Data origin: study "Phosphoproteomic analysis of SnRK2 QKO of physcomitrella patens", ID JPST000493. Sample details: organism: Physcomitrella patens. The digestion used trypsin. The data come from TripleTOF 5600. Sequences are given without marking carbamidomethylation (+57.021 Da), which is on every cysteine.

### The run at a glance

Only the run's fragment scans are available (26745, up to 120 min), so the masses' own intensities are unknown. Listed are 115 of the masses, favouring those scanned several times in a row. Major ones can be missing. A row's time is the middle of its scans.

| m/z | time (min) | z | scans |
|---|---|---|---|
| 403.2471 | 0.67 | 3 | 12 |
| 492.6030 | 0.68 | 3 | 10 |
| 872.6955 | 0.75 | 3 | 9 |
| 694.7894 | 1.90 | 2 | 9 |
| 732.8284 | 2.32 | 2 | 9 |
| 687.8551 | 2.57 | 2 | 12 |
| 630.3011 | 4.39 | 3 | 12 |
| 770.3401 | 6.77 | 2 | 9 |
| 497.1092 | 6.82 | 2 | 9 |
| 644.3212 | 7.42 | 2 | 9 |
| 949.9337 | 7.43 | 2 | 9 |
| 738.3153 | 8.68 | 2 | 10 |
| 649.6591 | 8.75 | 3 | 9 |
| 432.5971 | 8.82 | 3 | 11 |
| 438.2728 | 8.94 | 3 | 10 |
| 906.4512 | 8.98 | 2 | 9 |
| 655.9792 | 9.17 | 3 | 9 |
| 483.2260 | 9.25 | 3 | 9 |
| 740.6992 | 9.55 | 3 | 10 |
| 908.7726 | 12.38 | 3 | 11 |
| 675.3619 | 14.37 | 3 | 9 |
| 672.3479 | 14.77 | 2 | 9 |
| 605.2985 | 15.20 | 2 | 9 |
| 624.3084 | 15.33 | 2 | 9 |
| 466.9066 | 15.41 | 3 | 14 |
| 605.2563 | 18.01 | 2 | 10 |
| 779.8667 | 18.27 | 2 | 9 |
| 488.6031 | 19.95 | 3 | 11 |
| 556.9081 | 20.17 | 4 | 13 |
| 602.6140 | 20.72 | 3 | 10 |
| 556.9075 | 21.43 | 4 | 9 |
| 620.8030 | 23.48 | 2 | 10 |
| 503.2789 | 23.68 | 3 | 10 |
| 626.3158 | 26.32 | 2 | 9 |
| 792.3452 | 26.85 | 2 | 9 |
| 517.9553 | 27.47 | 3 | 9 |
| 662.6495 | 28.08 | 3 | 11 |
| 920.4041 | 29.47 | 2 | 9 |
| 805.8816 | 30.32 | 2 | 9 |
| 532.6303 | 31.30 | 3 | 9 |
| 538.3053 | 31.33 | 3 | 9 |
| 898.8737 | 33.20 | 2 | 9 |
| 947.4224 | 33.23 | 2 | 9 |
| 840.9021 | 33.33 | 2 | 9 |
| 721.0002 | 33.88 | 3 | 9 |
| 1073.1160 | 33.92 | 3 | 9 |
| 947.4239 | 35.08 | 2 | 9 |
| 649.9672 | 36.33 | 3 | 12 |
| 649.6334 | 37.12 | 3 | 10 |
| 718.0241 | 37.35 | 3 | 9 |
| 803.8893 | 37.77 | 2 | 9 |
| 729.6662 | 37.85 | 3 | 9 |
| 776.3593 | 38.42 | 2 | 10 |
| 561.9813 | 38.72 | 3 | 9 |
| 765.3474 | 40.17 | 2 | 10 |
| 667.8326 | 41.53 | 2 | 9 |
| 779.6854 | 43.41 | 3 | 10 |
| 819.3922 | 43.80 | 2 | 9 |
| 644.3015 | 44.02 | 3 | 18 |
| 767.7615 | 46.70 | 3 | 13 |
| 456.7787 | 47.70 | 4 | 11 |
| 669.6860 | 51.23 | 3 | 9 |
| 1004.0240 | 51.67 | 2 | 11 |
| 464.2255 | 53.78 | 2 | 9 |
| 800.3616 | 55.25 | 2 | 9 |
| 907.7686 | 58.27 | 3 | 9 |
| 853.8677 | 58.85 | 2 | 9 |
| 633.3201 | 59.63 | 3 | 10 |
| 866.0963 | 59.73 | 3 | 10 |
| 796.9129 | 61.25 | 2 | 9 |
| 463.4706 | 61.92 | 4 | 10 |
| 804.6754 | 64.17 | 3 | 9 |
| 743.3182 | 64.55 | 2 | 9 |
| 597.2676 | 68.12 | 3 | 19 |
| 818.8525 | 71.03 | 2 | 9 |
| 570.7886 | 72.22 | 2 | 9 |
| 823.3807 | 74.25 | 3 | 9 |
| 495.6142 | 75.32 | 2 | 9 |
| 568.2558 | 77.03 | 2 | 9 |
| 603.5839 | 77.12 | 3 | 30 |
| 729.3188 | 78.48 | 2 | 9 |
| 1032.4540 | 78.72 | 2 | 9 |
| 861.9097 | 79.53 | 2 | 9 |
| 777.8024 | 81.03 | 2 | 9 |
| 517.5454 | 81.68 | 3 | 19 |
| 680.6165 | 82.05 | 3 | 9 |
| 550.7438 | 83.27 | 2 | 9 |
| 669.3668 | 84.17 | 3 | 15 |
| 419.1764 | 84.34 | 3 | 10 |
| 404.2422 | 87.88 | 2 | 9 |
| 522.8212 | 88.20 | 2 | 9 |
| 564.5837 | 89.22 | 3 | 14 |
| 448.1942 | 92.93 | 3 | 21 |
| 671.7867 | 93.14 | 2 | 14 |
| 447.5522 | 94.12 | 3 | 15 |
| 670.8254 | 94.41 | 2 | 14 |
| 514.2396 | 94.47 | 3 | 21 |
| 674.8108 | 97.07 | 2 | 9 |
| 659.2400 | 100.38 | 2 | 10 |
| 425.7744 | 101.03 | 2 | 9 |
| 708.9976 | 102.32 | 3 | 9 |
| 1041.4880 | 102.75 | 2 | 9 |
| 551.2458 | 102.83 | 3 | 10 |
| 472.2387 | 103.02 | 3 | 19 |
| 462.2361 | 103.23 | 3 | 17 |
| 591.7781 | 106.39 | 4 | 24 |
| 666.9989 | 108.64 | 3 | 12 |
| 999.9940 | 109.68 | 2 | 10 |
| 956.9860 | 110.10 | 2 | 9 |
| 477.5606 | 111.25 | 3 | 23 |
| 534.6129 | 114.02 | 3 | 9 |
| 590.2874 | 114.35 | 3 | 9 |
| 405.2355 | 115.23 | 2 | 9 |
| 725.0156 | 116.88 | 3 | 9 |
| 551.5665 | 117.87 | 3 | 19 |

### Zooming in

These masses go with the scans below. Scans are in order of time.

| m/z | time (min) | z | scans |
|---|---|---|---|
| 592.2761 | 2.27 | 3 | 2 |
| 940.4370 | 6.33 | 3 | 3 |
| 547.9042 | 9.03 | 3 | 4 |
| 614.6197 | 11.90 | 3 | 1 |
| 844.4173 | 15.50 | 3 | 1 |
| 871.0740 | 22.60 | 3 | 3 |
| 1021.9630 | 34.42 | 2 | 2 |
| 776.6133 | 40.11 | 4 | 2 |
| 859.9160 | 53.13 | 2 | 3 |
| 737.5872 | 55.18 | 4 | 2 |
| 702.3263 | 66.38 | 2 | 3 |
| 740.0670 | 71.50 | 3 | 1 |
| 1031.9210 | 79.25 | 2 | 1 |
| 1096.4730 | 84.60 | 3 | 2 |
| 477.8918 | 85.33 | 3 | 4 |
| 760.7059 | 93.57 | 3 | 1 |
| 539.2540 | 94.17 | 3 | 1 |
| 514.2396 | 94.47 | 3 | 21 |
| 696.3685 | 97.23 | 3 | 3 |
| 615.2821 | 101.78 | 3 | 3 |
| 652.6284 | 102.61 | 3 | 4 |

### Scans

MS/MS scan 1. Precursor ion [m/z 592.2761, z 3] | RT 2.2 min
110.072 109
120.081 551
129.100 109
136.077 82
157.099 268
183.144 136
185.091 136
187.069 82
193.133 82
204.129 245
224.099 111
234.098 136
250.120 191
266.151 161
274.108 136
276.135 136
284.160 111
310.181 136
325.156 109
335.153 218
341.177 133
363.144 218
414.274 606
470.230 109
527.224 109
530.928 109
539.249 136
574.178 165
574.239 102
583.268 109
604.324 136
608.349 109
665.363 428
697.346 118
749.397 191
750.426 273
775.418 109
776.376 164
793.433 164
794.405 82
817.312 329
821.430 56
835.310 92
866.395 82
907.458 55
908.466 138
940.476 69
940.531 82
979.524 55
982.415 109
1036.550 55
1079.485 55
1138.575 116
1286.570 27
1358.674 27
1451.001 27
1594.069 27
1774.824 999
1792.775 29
Peak identities:
| m/z | ion |
|---|---|
| 414.274 | y4 |
| 120.081 | Imm-F |
| 665.363 | y7 |
| 817.312 | b8-H2O |
| 157.099 | a2 |
| 793.433 | y8 |
| 266.151 | b3-H2O |
| 185.091 | b2 |
| 539.249 | b6-H3PO4 |
| 604.324 | y12-H3PO4^2 |
| 341.177 | b4 |
| 697.346 | y14-H3PO4^2 |
| 284.160 | b3 |
| 110.072 | Imm-H |
| 129.100 | y1-H2O |
| 470.230 | b5 |
| 608.349 | y6 |
| 835.310 | b8 |
First choice: SPVGES(ph)PTFQGGHPLGK
Assignment confidence: 95%
Next best: n/a

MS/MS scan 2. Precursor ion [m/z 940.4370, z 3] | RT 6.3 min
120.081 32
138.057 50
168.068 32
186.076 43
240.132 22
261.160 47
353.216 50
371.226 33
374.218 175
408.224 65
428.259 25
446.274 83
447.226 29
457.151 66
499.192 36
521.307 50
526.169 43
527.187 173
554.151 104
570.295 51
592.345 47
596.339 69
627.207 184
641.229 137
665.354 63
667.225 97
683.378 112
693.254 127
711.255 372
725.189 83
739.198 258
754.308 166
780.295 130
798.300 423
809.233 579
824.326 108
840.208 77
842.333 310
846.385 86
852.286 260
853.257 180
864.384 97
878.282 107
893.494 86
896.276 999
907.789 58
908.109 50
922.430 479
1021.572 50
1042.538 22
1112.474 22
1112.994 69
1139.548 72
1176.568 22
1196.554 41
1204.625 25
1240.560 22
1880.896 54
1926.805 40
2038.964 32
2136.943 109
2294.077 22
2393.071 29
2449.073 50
Peak identities:
| m/z | ion |
|---|---|
| 683.378 | b8 |
| 2136.943 | y21 |
| 893.494 | b10 |
| 596.339 | b7 |
| 408.224 | y3 |
| 665.354 | b8-H2O |
| 907.789 | parent-H3PO4^3 |
| 570.295 | y10^2 |
| 353.216 | b4-H2O |
| 521.307 | y4 |
| 2449.073 | y25 |
| 1021.572 | b12 |
| 592.345 | y5 |
| 261.160 | y2 |
| 1926.805 | y19 |
| 371.226 | b4 |
| 120.081 | Imm-F |
| 2038.964 | y21-H3PO4 |
| 1204.625 | b15-H2O |
| 2294.077 | y24-H3PO4 |
| 1042.538 | y9 |
| 240.132 | b3-H2O |
| 1112.474 | y22^2 |
First choice: GLSLGPASPLGAGGSSM(ox)GS(ph)PTFSDALFNK
Assignment confidence: 65%
Next best: GLSLGPASPLGAGGSS(ph)M(ox)GSPTFSDALFNK (prob. 10%); GLSLGPASPLGAGGS(ph)SM(ox)GSPTFSDALFNK (prob. 5%); GLSLGPASPLGAGGSSM(ox)GSPTFS(ph)DALFNK (prob. 5%)
The site of the modification is ambiguous.

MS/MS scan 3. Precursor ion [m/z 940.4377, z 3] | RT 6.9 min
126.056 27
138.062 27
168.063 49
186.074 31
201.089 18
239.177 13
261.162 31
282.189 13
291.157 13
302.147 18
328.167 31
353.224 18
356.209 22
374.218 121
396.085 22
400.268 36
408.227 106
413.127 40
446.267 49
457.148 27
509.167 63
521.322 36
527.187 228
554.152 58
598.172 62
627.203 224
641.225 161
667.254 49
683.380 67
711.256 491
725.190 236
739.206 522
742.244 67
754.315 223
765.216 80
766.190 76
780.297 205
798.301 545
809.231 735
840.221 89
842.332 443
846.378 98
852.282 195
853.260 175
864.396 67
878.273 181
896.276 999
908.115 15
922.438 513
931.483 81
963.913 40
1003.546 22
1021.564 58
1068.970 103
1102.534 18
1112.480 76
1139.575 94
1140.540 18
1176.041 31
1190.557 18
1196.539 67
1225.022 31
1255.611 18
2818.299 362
Peak identities:
| m/z | ion |
|---|---|
| 408.227 | y3 |
| 1068.970 | y21^2 |
| 1139.575 | y10 |
| 1112.480 | y22^2 |
| 1196.539 | y24^2 |
| 683.380 | b8 |
| 1021.564 | b12 |
| 963.913 | y19^2 |
| 1225.022 | y25^2 |
| 261.162 | y4^2 |
| 1176.041 | y25-H3PO4^2 |
| 1003.546 | b12-H2O |
| 353.224 | b4-H2O |
First choice: GLSLGPASPLGAGGSSM(ox)GS(ph)PTFSDALFNK
Assignment confidence: 60%
Next best: GLSLGPASPLGAGGSS(ph)M(ox)GSPTFSDALFNK (prob. 15%); GLSLGPASPLGAGGS(ph)SM(ox)GSPTFSDALFNK (prob. 5%); GLSLGPASPLGAGGSSM(ox)GSPTFS(ph)DALFNK (prob. 5%)
The site of the modification is ambiguous.

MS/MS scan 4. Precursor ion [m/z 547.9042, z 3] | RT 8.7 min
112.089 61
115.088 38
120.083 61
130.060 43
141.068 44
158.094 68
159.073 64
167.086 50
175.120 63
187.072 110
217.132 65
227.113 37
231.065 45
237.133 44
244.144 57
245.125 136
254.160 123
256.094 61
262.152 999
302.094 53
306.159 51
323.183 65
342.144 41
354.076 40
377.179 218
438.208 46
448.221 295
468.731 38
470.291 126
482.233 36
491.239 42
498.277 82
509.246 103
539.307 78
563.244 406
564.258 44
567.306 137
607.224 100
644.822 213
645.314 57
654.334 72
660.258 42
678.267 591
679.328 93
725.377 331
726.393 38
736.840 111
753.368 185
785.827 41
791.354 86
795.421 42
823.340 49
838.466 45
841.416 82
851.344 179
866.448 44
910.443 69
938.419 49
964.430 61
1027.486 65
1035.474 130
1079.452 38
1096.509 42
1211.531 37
Peak identities:
| m/z | ion |
|---|---|
| 262.152 | y2 |
| 678.267 | y6 |
| 563.244 | y5 |
| 448.221 | y4 |
| 377.179 | y3 |
| 644.822 | y11^2 |
| 753.368 | b7-H3PO4 |
| 851.344 | b7 |
| 245.125 | y2-NH3 |
| 1035.474 | y9 |
| 254.160 | int PR |
| 736.840 | y13-H3PO4^2 |
| 187.072 | b2 |
| 509.246 | b5-H3PO4 |
| 607.224 | b5 |
| 679.328 | y12-H3PO4^2 |
| 791.354 | y7 |
| 158.094 | y1-NH3 |
| 175.120 | y1 |
| 120.083 | Imm-F |
| 112.089 | Imm-R-NH3 |
| 256.094 | b3-H3PO4 |
| 964.430 | b8 |
| 244.144 | y2-H2O |
| 938.419 | y8 |
| 866.448 | b8-H3PO4 |
| 491.239 | b9-H3PO4^2 |
| 660.258 | y6-H2O |
| 1096.509 | b10-H3PO4 |
| 785.827 | y13^2 |
| 354.076 | b3 |
| 1079.452 | b9 |
| 726.393 | int PRPFLD |
First choice: ADS(ph)PRPFLDDADSR
Assignment confidence: 99%
Next best: n/a

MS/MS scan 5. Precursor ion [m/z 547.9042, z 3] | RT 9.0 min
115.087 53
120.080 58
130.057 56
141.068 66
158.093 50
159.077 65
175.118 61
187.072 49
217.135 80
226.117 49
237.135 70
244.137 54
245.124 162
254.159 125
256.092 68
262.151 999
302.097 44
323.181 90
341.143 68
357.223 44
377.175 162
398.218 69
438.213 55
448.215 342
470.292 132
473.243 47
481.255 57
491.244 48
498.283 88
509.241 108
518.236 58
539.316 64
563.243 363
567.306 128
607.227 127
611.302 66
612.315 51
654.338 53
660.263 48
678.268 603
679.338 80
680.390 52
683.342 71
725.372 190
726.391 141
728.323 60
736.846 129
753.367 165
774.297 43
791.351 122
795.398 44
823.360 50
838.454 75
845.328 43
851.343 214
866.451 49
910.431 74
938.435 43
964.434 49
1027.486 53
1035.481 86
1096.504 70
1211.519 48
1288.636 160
The same precursor as scan 4 and at about the same time. The peaks in common include scan 4's y2, y3, y4, y5, y6, y7, y8 and y9.
Peak identities:
| m/z | ion |
|---|---|
| 262.151 | y2 |
| 678.268 | y6 |
| 563.243 | y5 |
| 448.215 | y4 |
| 851.343 | b7 |
| 753.367 | b7-H3PO4 |
| 377.175 | y3 |
| 245.124 | y2-NH3 |
| 1288.636 | y11 |
| 726.391 | int PRPFLD |
| 736.846 | y13-H3PO4^2 |
| 607.227 | b5 |
| 254.159 | int PR |
| 791.351 | y7 |
| 509.241 | b5-H3PO4 |
| 498.283 | int PRPF |
| 1035.481 | y9 |
| 679.338 | y12-H3PO4^2 |
| 1096.504 | b10-H3PO4 |
| 256.092 | b3-H3PO4 |
| 159.077 | a2 |
| 175.118 | y1 |
| 728.323 | y12^2 |
| 518.236 | y9^2 |
| 120.080 | Imm-F |
| 244.137 | y2-H2O |
| 158.093 | y1-NH3 |
| 964.434 | b8 |
| 866.451 | b8-H3PO4 |
| 187.072 | b2 |
| 660.263 | y6-H2O |
| 491.244 | b9-H3PO4^2 |
| 473.243 | int PFLD |
| 302.097 | int DDA |
| 938.435 | y8 |
First choice: ADS(ph)PRPFLDDADSR
Assignment confidence: 99%
Next best: n/a

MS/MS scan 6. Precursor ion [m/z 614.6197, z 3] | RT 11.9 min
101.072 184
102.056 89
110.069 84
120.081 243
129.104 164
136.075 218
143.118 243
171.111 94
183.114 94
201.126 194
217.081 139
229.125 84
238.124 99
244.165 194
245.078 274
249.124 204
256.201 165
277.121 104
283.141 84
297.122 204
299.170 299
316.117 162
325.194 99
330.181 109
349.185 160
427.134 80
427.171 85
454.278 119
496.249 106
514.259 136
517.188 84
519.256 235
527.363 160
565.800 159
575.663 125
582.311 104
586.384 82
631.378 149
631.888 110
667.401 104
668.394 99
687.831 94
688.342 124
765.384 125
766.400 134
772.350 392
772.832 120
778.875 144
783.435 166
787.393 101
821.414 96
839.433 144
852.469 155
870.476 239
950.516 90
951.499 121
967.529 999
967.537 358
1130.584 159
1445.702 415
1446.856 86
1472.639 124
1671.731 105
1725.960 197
Peak identities:
| m/z | ion |
|---|---|
| 967.529 | y10-H3PO4 |
| 1445.702 | y14-H3PO4 |
| 772.350 | y14^2 |
| 299.170 | b3 |
| 143.118 | a2 |
| 870.476 | y9-H3PO4 |
| 136.075 | Imm-Y |
| 783.435 | y8-H3PO4 |
| 565.800 | y11-H3PO4^2 |
| 1130.584 | y11-H3PO4 |
| 514.259 | y6-H3PO4 |
| 1472.639 | y13 |
| 454.278 | int PSLR |
| 330.181 | y4-H3PO4 |
| 1671.731 | y15 |
| 171.111 | b2 |
| 687.831 | y13-H3PO4^2 |
First choice: GLQADEYPSLRPSGS(ph)GK
Assignment confidence: 85%
Next best: GLQADEYPSLRPS(ph)GSGK (prob. 15%)
The site of the modification is ambiguous.

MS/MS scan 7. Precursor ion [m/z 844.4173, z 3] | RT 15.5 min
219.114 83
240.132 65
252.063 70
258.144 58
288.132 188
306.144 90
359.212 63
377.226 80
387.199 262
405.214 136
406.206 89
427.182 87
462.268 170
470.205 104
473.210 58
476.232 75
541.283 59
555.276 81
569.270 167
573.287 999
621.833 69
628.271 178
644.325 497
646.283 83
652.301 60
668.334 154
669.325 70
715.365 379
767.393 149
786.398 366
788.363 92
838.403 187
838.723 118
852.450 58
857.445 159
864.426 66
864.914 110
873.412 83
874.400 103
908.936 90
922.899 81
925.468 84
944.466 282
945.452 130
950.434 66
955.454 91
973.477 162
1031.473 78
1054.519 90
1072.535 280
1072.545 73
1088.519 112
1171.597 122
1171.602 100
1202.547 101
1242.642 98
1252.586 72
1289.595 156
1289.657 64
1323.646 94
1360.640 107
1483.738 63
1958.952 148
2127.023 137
Peak identities:
| m/z | ion |
|---|---|
| 573.287 | y5 |
| 644.325 | y6 |
| 715.365 | y7 |
| 786.398 | y8 |
| 944.466 | y10 |
| 387.199 | b4-H2O |
| 288.132 | b3-H2O |
| 838.403 | parent-H2O^3 |
| 973.477 | b12 |
| 857.445 | y9 |
| 1289.595 | y15 |
| 1958.952 | b25 |
| 2127.023 | b27 |
| 405.214 | b4 |
| 1088.519 | y12 |
| 1360.640 | y16 |
| 874.400 | b11 |
| 1202.547 | y14 |
| 1171.602 | b14 |
| 1242.642 | b15 |
| 955.454 | b12-H2O |
| 1054.519 | b13-H2O |
| 306.144 | b3 |
| 427.182 | int PAEE |
| 219.114 | b2 |
| 555.276 | y5-H2O |
| 476.232 | y4 |
| 1072.545 | b13 |
| 240.132 | int AAP |
| 258.144 | y2-H2O |
First choice: FASVPSGGGGGVVVASGGGSSAAAAPAEEK
Assignment confidence: 99%
Next best: n/a

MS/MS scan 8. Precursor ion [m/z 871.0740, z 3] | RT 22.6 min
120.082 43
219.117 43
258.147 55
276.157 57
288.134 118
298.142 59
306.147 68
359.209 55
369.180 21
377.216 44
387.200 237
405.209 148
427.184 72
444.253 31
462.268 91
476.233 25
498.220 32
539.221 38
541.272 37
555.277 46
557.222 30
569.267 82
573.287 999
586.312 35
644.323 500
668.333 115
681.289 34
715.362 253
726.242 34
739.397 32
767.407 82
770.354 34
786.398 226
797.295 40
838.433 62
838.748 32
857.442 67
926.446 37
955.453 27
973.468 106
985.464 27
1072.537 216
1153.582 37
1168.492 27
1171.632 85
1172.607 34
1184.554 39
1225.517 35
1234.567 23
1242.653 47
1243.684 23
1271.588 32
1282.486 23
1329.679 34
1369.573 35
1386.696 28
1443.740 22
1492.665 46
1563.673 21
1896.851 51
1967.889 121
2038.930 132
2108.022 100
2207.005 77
Relative to scan 7, the neutral mass is about 79.97 Da heavier. Shared peaks include that scan's b13, b15, y4, y5, y6, y7, y8 and y9. Moved by the same mass: scan 7's b25 to 2038.930, b27 to 2207.005, y12 to 1168.492, y15 to 1369.573.
Peak identities:
| m/z | ion |
|---|---|
| 573.287 | y5 |
| 644.323 | y6 |
| 715.362 | y7 |
| 387.200 | b4-H2O |
| 786.398 | y8 |
| 1072.537 | b13 |
| 405.209 | b4 |
| 2038.930 | b25 |
| 1967.889 | b24 |
| 288.134 | b3-H2O |
| 973.468 | b12 |
| 1171.632 | b14 |
| 2207.005 | b27 |
| 427.184 | int PAEE |
| 306.147 | b3 |
| 857.442 | y9 |
| 298.142 | int PAE |
| 276.157 | y2 |
| 258.147 | y2-H2O |
| 1896.851 | b23 |
| 1242.653 | b15 |
| 555.277 | y5-H2O |
| 120.082 | Imm-F |
| 219.117 | b2 |
| 1184.554 | y14-H3PO4 |
| 1153.582 | b14-H2O |
| 926.446 | y21^2 |
| 1225.517 | y13 |
| 1369.573 | y15 |
| 1329.679 | b16 |
| 1271.588 | y15-H3PO4 |
| 1386.696 | b17 |
| 955.453 | b12-H2O |
| 1168.492 | y12 |
| 476.233 | y4 |
| 1443.740 | b18 |
| 369.180 | int APAE |
First choice: FASVPSGGGGGVVVASGGGS(ph)SAAAAPAEEK
Assignment confidence: 65%
Next best: FASVPSGGGGGVVVASGGGSS(ph)AAAAPAEEK (prob. 35%)
The site of the modification is ambiguous.

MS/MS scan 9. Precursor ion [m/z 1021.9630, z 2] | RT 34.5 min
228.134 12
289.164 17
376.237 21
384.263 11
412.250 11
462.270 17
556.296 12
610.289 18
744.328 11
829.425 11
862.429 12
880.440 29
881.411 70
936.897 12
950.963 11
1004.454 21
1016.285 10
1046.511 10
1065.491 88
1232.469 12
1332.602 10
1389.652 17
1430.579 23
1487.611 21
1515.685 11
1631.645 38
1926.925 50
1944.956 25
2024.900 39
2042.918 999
Peak identities:
| m/z | ion |
|---|---|
| 1065.491 | y11 |
| 881.411 | y9 |
| 1631.645 | y17 |
| 880.440 | b11-H3PO4 |
| 1430.579 | y14 |
| 1487.611 | y15 |
| 610.289 | y6 |
| 289.164 | y3 |
| 1389.652 | y15-H3PO4 |
| 228.134 | b3 |
| 556.296 | b7 |
| 936.897 | y20^2 |
| 1232.469 | y12 |
| 412.250 | b5 |
| 1332.602 | y14-H3PO4 |
First choice: GLGLAGSGPTS(ph)PSPSSSSFGGR
Assignment confidence: 85%
Next best: anything else (prob. 15%)

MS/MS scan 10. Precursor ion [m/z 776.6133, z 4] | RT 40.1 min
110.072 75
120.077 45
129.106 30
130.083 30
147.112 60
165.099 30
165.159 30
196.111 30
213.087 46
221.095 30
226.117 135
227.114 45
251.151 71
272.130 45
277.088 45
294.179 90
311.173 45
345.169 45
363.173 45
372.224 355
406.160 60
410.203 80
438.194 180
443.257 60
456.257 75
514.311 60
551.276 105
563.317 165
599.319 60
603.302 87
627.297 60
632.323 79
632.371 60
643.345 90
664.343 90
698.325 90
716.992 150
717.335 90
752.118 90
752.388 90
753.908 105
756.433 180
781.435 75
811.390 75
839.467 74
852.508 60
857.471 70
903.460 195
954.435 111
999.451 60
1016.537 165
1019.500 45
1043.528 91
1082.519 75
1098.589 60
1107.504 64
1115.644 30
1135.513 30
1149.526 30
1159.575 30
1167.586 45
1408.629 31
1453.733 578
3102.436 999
Peak identities:
| m/z | ion |
|---|---|
| 563.317 | y5 |
| 716.992 | b17^3 |
| 954.435 | b15^2 |
| 1043.528 | b9-CH4SO |
| 294.179 | y2 |
| 752.118 | parent-H3PO4^4 |
| 717.335 | b6 |
| 603.302 | b5 |
| 456.257 | b4 |
| 110.072 | Imm-H |
| 781.435 | b7-CH4SO |
| 1107.504 | b9 |
| 147.112 | y1 |
| 1098.589 | y10-H3PO4 |
| 1408.629 | b11 |
First choice: RDLAM(ox)NKFDWDHPQHLQPQS(ph)PTAFK
Assignment confidence: 90%
Next best: n/a

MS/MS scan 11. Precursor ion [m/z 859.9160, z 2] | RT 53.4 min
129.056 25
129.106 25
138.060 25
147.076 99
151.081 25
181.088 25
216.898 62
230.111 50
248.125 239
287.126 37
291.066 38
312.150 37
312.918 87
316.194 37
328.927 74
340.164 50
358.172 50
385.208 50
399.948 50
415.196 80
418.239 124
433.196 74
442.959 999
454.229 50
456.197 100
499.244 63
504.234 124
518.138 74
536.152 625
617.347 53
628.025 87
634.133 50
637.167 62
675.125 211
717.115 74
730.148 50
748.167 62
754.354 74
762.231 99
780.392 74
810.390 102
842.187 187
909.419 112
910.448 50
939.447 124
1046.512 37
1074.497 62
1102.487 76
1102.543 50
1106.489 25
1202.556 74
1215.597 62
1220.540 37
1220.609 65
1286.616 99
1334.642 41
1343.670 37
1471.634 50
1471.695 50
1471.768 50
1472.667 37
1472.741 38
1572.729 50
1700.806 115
Peak identities:
| m/z | ion |
|---|---|
| 248.125 | y2 |
| 504.234 | y6 |
| 939.447 | b9 |
| 909.419 | y9 |
| 810.390 | b8 |
| 1286.616 | b12 |
| 147.076 | y1 |
| 415.196 | y5-H2O |
| 1102.487 | b10 |
| 433.196 | y5 |
| 780.392 | y8 |
| 1202.556 | y12-H2O |
| 499.244 | b5 |
| 1074.497 | a10 |
| 1215.597 | b11 |
| 1572.729 | b16 |
| 1471.695 | b15 |
| 230.111 | y2-H2O |
| 358.172 | y4-H2O |
| 385.208 | b4 |
| 1334.642 | y13 |
| 1343.670 | b13 |
| 1106.489 | y11-NH3 |
First choice: ELAANPDVEYIAGGATQ
Assignment confidence: 98%
Next best: n/a

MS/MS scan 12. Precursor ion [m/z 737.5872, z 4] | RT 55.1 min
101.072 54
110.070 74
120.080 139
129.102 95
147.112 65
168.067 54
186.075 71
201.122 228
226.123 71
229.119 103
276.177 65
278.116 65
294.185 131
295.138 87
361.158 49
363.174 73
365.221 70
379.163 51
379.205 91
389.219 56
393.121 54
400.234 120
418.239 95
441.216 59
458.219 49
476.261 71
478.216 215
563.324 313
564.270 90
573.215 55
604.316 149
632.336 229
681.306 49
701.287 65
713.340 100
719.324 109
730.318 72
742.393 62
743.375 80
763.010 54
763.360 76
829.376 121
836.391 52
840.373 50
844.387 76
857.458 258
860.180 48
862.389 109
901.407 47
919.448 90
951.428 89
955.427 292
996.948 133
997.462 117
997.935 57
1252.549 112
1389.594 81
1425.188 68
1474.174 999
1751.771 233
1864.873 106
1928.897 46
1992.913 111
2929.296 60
Relative to scan 10, this peptide measures about 156.10 Da lighter. Recurring here: scan 10's y1, y2 and y5. Shifted by that mass: scan 10's b11 to 1252.549 (b10 here).
Peak identities:
| m/z | ion |
|---|---|
| 1474.174 | parent^2 |
| 563.324 | y5 |
| 955.427 | y8 |
| 857.458 | y8-H3PO4 |
| 1751.771 | b14 |
| 632.336 | y6-H3PO4 |
| 201.122 | a2 |
| 478.216 | y8^2 |
| 120.080 | Imm-F |
| 996.948 | b16^2 |
| 294.185 | y2 |
| 1252.549 | b10 |
| 1992.913 | b16 |
| 1864.873 | b15 |
| 229.119 | b2 |
| 129.102 | y1-H2O |
| 951.428 | b8 |
| 1389.594 | b11 |
| 110.070 | Imm-H |
| 730.318 | y6 |
| 476.261 | int PQHL |
| 365.221 | y3 |
| 147.112 | y1 |
| 101.072 | Imm-Q |
| 393.121 | int PQS(ph) |
| 836.391 | b7 |
| 840.373 | y7-H2O |
First choice: DLAM(ox)NKFDWDHPQHLQPQS(ph)PTAFK
Assignment confidence: 99%
Next best: n/a

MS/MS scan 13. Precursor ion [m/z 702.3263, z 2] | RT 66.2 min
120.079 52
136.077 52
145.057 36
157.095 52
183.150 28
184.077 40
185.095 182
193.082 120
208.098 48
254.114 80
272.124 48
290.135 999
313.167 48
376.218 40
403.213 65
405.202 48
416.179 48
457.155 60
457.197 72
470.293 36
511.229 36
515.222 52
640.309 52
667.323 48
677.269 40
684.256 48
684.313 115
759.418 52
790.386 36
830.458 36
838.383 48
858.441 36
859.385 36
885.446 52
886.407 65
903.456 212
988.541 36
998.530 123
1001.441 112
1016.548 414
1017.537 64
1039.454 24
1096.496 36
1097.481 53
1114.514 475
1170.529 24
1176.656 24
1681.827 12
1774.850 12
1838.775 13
Peak identities:
| m/z | ion |
|---|---|
| 290.135 | y3 |
| 1114.514 | b10 |
| 1016.548 | b10-H3PO4 |
| 903.456 | b9-H3PO4 |
| 193.082 | y2 |
| 1001.441 | b9 |
| 403.213 | y4 |
| 1097.481 | b10-NH3 |
| 136.077 | Imm-Y |
| 272.124 | y3-H2O |
| 838.383 | b8 |
| 1096.496 | b10-H2O |
| 470.293 | b5 |
First choice: LLGSVS(ph)SNYLPSS
Assignment confidence: 55%
Next best: LLGSVSS(ph)NYLPSS (prob. 25%); LLGS(ph)VSSNYLPSS (prob. 5%)
The site of the modification is ambiguous.

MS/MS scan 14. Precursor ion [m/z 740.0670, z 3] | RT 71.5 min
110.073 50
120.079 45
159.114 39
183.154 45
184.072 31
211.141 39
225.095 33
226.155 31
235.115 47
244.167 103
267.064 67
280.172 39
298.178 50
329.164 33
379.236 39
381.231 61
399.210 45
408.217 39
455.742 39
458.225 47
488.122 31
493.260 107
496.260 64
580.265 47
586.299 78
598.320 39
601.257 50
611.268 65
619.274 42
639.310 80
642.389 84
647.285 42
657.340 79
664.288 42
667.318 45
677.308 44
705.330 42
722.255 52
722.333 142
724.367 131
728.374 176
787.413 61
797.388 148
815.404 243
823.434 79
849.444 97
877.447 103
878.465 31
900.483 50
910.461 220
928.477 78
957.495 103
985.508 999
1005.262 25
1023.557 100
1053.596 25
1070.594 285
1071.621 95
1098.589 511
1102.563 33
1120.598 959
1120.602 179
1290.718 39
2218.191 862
Peak identities:
| m/z | ion |
|---|---|
| 985.508 | b10 |
| 1120.598 | y10 |
| 2218.191 | parent |
| 1098.589 | b11 |
| 815.404 | b8 |
| 910.461 | y8 |
| 728.374 | b7 |
| 797.388 | b8-H2O |
| 724.367 | y6 |
| 493.260 | b10^2 |
| 244.167 | y2 |
| 1023.557 | y9 |
| 639.310 | b6-H2O |
| 657.340 | b6 |
| 823.434 | y7 |
| 586.299 | b5 |
| 928.477 | b9 |
| 611.268 | y5 |
| 496.260 | y4 |
| 381.231 | y3 |
| 787.413 | a8 |
| 110.073 | Imm-H |
| 298.178 | int PLS |
| 598.320 | b12^2 |
| 455.742 | y8^2 |
| 1290.718 | y12 |
| 329.164 | b6^2 |
| 226.155 | y2-H2O |
First choice: RTAEQAASLGIPLSVLDDHPK
Assignment confidence: 99%
Next best: n/a

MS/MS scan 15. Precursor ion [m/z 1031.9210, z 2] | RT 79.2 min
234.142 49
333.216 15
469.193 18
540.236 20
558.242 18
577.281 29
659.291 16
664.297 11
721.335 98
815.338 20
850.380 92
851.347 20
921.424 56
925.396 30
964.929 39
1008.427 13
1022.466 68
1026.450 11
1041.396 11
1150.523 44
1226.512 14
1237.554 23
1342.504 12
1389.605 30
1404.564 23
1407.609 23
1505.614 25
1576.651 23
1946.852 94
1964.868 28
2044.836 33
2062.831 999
Peak identities:
| m/z | ion |
|---|---|
| 2062.831 | parent |
| 721.335 | y7 |
| 850.380 | y8 |
| 1022.466 | y10 |
| 921.424 | y9 |
| 234.142 | y2 |
| 1150.523 | y12 |
| 577.281 | y5 |
| 1505.614 | y15 |
| 1404.564 | y14 |
| 1237.554 | y13 |
| 1407.609 | y15-H3PO4 |
| 1576.651 | y16 |
| 540.236 | b5-H2O |
| 815.338 | b8-H3PO4 |
| 558.242 | b5 |
| 469.193 | b4-H2O |
| 659.291 | b6 |
| 333.216 | y3 |
| 1342.504 | b13 |
| 1041.396 | b10 |
First choice: EVEEATS(ph)SGATAEGSDEVSK
Assignment confidence: 95%
Next best: n/a

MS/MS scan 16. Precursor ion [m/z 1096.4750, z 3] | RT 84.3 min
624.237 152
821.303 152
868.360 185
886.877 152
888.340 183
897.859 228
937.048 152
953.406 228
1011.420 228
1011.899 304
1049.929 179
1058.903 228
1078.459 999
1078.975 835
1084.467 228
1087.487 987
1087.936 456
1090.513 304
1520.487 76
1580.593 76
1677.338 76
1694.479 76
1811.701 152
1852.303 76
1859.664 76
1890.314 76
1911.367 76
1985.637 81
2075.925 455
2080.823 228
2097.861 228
Peak identities: none made
First choice: not identified

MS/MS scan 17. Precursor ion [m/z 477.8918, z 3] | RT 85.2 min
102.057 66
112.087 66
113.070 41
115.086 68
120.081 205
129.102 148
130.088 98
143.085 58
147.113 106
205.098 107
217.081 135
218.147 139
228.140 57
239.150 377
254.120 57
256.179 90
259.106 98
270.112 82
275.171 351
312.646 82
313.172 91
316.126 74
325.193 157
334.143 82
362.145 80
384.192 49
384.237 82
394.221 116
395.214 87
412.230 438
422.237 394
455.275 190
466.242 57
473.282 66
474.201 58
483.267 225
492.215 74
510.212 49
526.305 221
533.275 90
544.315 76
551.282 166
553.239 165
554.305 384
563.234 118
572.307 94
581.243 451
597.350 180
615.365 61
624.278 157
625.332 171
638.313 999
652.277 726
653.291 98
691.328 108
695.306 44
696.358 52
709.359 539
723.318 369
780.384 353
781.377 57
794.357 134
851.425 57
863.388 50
Peak identities:
| m/z | ion |
|---|---|
| 638.313 | y6 |
| 652.277 | b6 |
| 709.359 | y7 |
| 581.243 | b5 |
| 412.230 | b4-H3PO4 |
| 422.237 | y4 |
| 554.305 | b6-H3PO4 |
| 239.150 | b2-NH3 |
| 723.318 | b7 |
| 780.384 | y8 |
| 275.171 | y3 |
| 483.267 | b5-H3PO4 |
| 120.081 | b2-NH3^2 |
| 625.332 | b7-H3PO4 |
| 551.282 | y5 |
| 325.193 | b3-H3PO4 |
| 129.102 | y1-H2O |
| 218.147 | y2 |
| 217.081 | int SE |
| 794.357 | b8 |
| 563.234 | b5-H2O |
| 691.328 | y7-H2O |
| 205.098 | int FG |
| 147.113 | y1 |
| 130.088 | y1-NH3 |
| 313.172 | b7-H3PO4^2 |
| 256.179 | b2 |
| 533.275 | y5-H2O |
| 112.087 | Imm-R-NH3 |
| 851.425 | y9 |
| 863.388 | b9-H2O |
| 510.212 | b4 |
First choice: VRS(ph)SAAAASEFGAK
Assignment confidence: 90%
Next best: VRSS(ph)AAAASEFGAK (prob. 10%)
The site of the modification is ambiguous.

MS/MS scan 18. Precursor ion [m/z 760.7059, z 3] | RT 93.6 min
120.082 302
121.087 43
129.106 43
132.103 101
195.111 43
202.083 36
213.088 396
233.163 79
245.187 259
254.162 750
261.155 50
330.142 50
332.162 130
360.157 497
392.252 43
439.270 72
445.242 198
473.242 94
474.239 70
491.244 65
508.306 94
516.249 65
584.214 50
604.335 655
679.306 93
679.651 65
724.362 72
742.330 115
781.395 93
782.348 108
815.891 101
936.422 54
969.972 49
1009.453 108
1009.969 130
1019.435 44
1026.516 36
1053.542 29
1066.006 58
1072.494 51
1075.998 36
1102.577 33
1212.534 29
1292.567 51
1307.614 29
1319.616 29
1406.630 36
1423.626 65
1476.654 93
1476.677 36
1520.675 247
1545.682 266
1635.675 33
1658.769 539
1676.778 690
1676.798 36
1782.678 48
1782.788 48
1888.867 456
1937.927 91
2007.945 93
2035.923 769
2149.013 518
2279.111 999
Peak identities:
| m/z | ion |
|---|---|
| 2035.923 | b19 |
| 254.162 | b2 |
| 1676.778 | b16 |
| 604.335 | y5 |
| 1658.769 | b16-H2O |
| 2149.013 | b20 |
| 360.157 | int PDF |
| 1888.867 | b18 |
| 213.088 | int PD |
| 120.082 | Imm-F |
| 1545.682 | b15-H2O |
| 245.187 | y2 |
| 1009.969 | b19-NH3^2 |
| 782.348 | b15^2 |
| 1009.453 | b19-H2O^2 |
| 132.103 | y1 |
| 473.242 | int IPDF |
| 508.306 | b5-H3PO4 |
| 1476.654 | b14 |
| 2007.945 | a19 |
| 1937.927 | b19-H3PO4 |
| 1066.006 | b20-H2O^2 |
| 936.422 | b18-NH3^2 |
| 1072.494 | b10-H2O |
| 330.142 | int NSQ |
| 121.087 | Imm-F M+1 |
| 392.252 | y3 |
| 202.083 | int SN |
First choice: RPGKS(ph)PVSNSQNSGSIPDFLL
Assignment confidence: 35%
Next best: RPGKSPVSNSQNS(ph)GSIPDFLL (prob. 20%); RPGKSPVSNS(ph)QNSGSIPDFLL (prob. 15%); RPGKSPVS(ph)NSQNSGSIPDFLL (prob. 15%)
The site of the modification is ambiguous.

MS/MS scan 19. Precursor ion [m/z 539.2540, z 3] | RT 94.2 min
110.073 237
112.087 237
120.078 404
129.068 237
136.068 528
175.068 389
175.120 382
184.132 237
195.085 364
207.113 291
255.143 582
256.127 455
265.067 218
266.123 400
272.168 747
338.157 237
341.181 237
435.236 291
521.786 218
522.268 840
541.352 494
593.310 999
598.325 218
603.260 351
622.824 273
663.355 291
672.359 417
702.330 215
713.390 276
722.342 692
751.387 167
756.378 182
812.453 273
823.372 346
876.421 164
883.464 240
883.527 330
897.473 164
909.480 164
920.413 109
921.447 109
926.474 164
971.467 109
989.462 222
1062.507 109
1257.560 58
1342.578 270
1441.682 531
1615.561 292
Peak identities:
| m/z | ion |
|---|---|
| 593.310 | y5 |
| 522.268 | y4 |
| 272.168 | y2 |
| 722.342 | y6 |
| 255.143 | y2-NH3 |
| 1441.682 | y12 |
| 256.127 | b3-H2O |
| 672.359 | y12-H3PO4^2 |
| 175.120 | y1 |
| 435.236 | y3 |
| 622.824 | y11-H3PO4^2 |
| 112.087 | Imm-R-NH3 |
| 989.462 | y9-H3PO4 |
| 598.325 | b6-H3PO4 |
First choice: SSVVRS(ph)PTEASYPR
Assignment confidence: 95%
Next best: n/a

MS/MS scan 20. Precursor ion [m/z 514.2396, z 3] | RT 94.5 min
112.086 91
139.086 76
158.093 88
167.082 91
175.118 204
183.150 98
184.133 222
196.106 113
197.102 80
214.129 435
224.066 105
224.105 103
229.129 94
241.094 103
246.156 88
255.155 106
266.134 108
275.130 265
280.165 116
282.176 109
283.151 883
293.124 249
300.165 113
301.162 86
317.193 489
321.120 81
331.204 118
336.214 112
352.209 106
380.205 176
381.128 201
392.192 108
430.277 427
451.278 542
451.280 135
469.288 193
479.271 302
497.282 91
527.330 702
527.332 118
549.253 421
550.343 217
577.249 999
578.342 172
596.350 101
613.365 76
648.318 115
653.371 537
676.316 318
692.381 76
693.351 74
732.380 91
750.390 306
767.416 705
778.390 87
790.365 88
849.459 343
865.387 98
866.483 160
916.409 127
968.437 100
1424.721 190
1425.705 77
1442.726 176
Peak identities:
| m/z | ion |
|---|---|
| 577.249 | b5 |
| 283.151 | b3-H3PO4 |
| 767.416 | y8-H3PO4 |
| 527.330 | y5 |
| 653.371 | y7-H3PO4 |
| 317.193 | y3 |
| 214.129 | b2 |
| 430.277 | y4 |
| 549.253 | a5 |
| 676.316 | b6 |
| 479.271 | b5-H3PO4 |
| 175.118 | y1 |
| 381.128 | b3 |
| 380.205 | b4-H3PO4 |
| 578.342 | b6-H3PO4 |
| 866.483 | y9-H3PO4 |
| 916.409 | b9-H3PO4 |
| 648.318 | a6 |
| 300.165 | y3-NH3 |
| 596.350 | y6-H3PO4 |
| 865.387 | y8 |
| 229.129 | y2-NH3 |
| 112.086 | Imm-R-NH3 |
| 246.156 | y2 |
| 158.093 | y1-NH3 |
| 790.365 | b7 |
| 197.102 | b2-NH3 |
| 692.381 | b7-H3PO4 |
First choice: RGS(ph)PVVNGS(ph)PIAAR
Assignment confidence: 99%
Next best: n/a

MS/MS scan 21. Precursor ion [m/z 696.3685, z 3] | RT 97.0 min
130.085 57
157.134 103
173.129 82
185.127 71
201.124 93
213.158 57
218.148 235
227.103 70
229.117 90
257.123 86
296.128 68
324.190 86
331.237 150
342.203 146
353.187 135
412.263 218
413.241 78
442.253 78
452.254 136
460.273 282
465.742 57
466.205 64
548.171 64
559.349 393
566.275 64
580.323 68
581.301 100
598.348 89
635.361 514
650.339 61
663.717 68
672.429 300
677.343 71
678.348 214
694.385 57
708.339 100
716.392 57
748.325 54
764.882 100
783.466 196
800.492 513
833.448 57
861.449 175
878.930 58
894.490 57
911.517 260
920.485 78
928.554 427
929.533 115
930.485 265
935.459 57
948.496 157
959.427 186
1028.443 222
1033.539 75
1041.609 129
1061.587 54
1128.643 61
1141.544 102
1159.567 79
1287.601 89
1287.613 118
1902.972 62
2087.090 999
Peak identities:
| m/z | ion |
|---|---|
| 2087.090 | parent |
| 635.361 | b7-H3PO4 |
| 800.492 | y7 |
| 928.554 | y8 |
| 559.349 | y5 |
| 672.429 | y6 |
| 460.273 | y4 |
| 911.517 | y8-NH3 |
| 218.148 | y2 |
| 1028.443 | b10-H2O |
| 412.263 | b4 |
| 783.466 | y7-NH3 |
| 959.427 | b9 |
| 861.449 | b9-H3PO4 |
| 948.496 | b10-H3PO4 |
| 331.237 | y3 |
| 342.203 | int LVE |
| 1287.613 | b12 |
| 157.134 | a2 |
| 1141.544 | b11-H2O |
| 708.339 | b13^2 |
| 764.882 | b14^2 |
| 201.124 | y2-NH3 |
| 229.117 | int VE |
| 324.190 | int LVE-H2O |
| 257.123 | int QQ |
| 1159.567 | b11 |
| 413.241 | int VEIA |
| 185.127 | b2 |
| 227.103 | int PE |
| 663.717 | parent-H3PO4^3 |
| 1902.972 | y17 |
| 1128.643 | y10 |
| 878.930 | b16^2 |
| 130.085 | y1-NH3 |
| 213.158 | int LV |
| 935.459 | b17^2 |
| 1061.587 | b11-H3PO4 |
First choice: LAARPGS(ph)PESLQQLVEIAK
Assignment confidence: 98%
Next best: n/a

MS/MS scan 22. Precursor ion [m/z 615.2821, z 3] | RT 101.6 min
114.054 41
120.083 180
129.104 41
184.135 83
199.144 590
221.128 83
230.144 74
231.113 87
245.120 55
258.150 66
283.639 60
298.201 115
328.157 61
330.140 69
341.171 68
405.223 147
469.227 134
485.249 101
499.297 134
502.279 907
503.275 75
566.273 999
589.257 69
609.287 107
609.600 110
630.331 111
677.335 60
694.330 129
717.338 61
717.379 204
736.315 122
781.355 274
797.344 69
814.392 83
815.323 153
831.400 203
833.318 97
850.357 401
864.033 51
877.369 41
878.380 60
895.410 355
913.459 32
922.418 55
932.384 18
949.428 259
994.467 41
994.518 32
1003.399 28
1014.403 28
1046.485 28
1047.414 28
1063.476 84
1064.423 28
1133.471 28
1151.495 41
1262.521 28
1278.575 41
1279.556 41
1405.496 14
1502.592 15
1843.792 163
Peak identities:
| m/z | ion |
|---|---|
| 566.273 | y4 |
| 502.279 | y4-CH4SO |
| 850.357 | b7 |
| 895.410 | y7 |
| 781.355 | y6 |
| 949.428 | b8 |
| 120.083 | Imm-F |
| 405.223 | y3-CH4SO |
| 469.227 | y3 |
| 694.330 | y5 |
| 736.315 | b6 |
| 609.600 | parent-NH3^3 |
| 609.287 | parent-H2O^3 |
| 833.318 | b7-NH3 |
| 231.113 | b2-H2O |
| 1063.476 | b9 |
| 221.128 | a2 |
| 330.140 | int NSQ |
| 589.257 | b5-H2O |
| 283.639 | y4^2 |
| 878.380 | y7-NH3 |
| 922.418 | parent^2 |
| 994.467 | y8 |
| 1278.575 | b11 |
| 1133.471 | b10-NH3 |
| 932.384 | b8-NH3 |
First choice: FTKDDENVNSQPFM(ox)R
Assignment confidence: 99%
Next best: n/a

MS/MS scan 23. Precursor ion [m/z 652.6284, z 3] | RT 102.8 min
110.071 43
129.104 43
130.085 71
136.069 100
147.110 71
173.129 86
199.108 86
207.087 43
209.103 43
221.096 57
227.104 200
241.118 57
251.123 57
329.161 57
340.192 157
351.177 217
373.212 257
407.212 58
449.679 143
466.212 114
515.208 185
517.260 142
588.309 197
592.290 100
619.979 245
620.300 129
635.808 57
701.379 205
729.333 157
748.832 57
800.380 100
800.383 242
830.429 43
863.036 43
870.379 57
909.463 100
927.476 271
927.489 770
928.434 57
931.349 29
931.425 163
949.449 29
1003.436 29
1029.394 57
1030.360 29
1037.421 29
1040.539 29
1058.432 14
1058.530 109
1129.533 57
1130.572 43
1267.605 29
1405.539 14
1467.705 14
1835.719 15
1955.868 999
Peak identities:
| m/z | ion |
|---|---|
| 1955.868 | parent |
| 927.476 | y9 |
| 373.212 | y3 |
| 619.979 | parent-H3PO4^3 |
| 701.379 | y7 |
| 227.104 | int PE |
| 588.309 | y6 |
| 515.208 | b9^2 |
| 931.425 | b9-H3PO4 |
| 729.333 | b7-H3PO4 |
| 449.679 | b8^2 |
| 517.260 | y5 |
| 466.212 | b9-H3PO4^2 |
| 1058.530 | y10 |
| 592.290 | b6-H3PO4 |
| 800.380 | b8-H3PO4 |
| 909.463 | y9-H2O |
| 173.129 | a2 |
| 199.108 | int PE-CO |
| 130.085 | y1-NH3 |
| 147.110 | y1 |
| 635.808 | b12-H3PO4^2 |
| 748.832 | b14^2 |
| 1029.394 | b9 |
| 110.071 | Imm-H |
| 129.104 | y1-H2O |
| 209.103 | int HA |
| 830.429 | y8 |
First choice: TVS(ph)HGQHAMPELAGSPEK
Assignment confidence: 60%
Next best: T(ph)VSHGQHAMPELAGSPEK (prob. 40%)
The site of the modification is ambiguous.

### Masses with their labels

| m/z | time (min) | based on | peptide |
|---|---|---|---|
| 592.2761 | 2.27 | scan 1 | SPVGES(ph)PTFQGGHPLGK |
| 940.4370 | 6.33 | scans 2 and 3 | GLSLGPASPLGAGGSSM(ox)GS(ph)PTFSDALFNK (site uncertain) |
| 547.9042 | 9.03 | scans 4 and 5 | ADS(ph)PRPFLDDADSR |
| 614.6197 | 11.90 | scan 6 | GLQADEYPSLRPSGS(ph)GK (site uncertain) |
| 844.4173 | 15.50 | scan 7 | FASVPSGGGGGVVVASGGGSSAAAAPAEEK |
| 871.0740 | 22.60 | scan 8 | FASVPSGGGGGVVVASGGGS(ph)SAAAAPAEEK (site uncertain) |
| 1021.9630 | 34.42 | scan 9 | GLGLAGSGPTS(ph)PSPSSSSFGGR |
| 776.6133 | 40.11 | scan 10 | RDLAM(ox)NKFDWDHPQHLQPQS(ph)PTAFK |
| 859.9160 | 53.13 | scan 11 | ELAANPDVEYIAGGATQ |
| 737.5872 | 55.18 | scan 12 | DLAM(ox)NKFDWDHPQHLQPQS(ph)PTAFK |
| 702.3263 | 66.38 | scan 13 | LLGSVS(ph)SNYLPSS (site uncertain) |
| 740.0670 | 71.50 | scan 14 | RTAEQAASLGIPLSVLDDHPK |
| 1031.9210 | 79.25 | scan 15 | EVEEATS(ph)SGATAEGSDEVSK |
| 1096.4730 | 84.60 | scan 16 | unlabelled |
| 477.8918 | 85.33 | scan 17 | VRS(ph)SAAAASEFGAK (site uncertain) |
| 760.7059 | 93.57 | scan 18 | RPGKS(ph)PVSNSQNSGSIPDFLL (site uncertain) |
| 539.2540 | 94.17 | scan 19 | SSVVRS(ph)PTEASYPR |
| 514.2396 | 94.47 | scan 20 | RGS(ph)PVVNGS(ph)PIAAR |
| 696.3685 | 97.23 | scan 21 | LAARPGS(ph)PESLQQLVEIAK |
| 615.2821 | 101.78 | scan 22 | FTKDDENVNSQPFM(ox)R |
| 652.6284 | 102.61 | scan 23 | TVS(ph)HGQHAMPELAGSPEK (site uncertain) |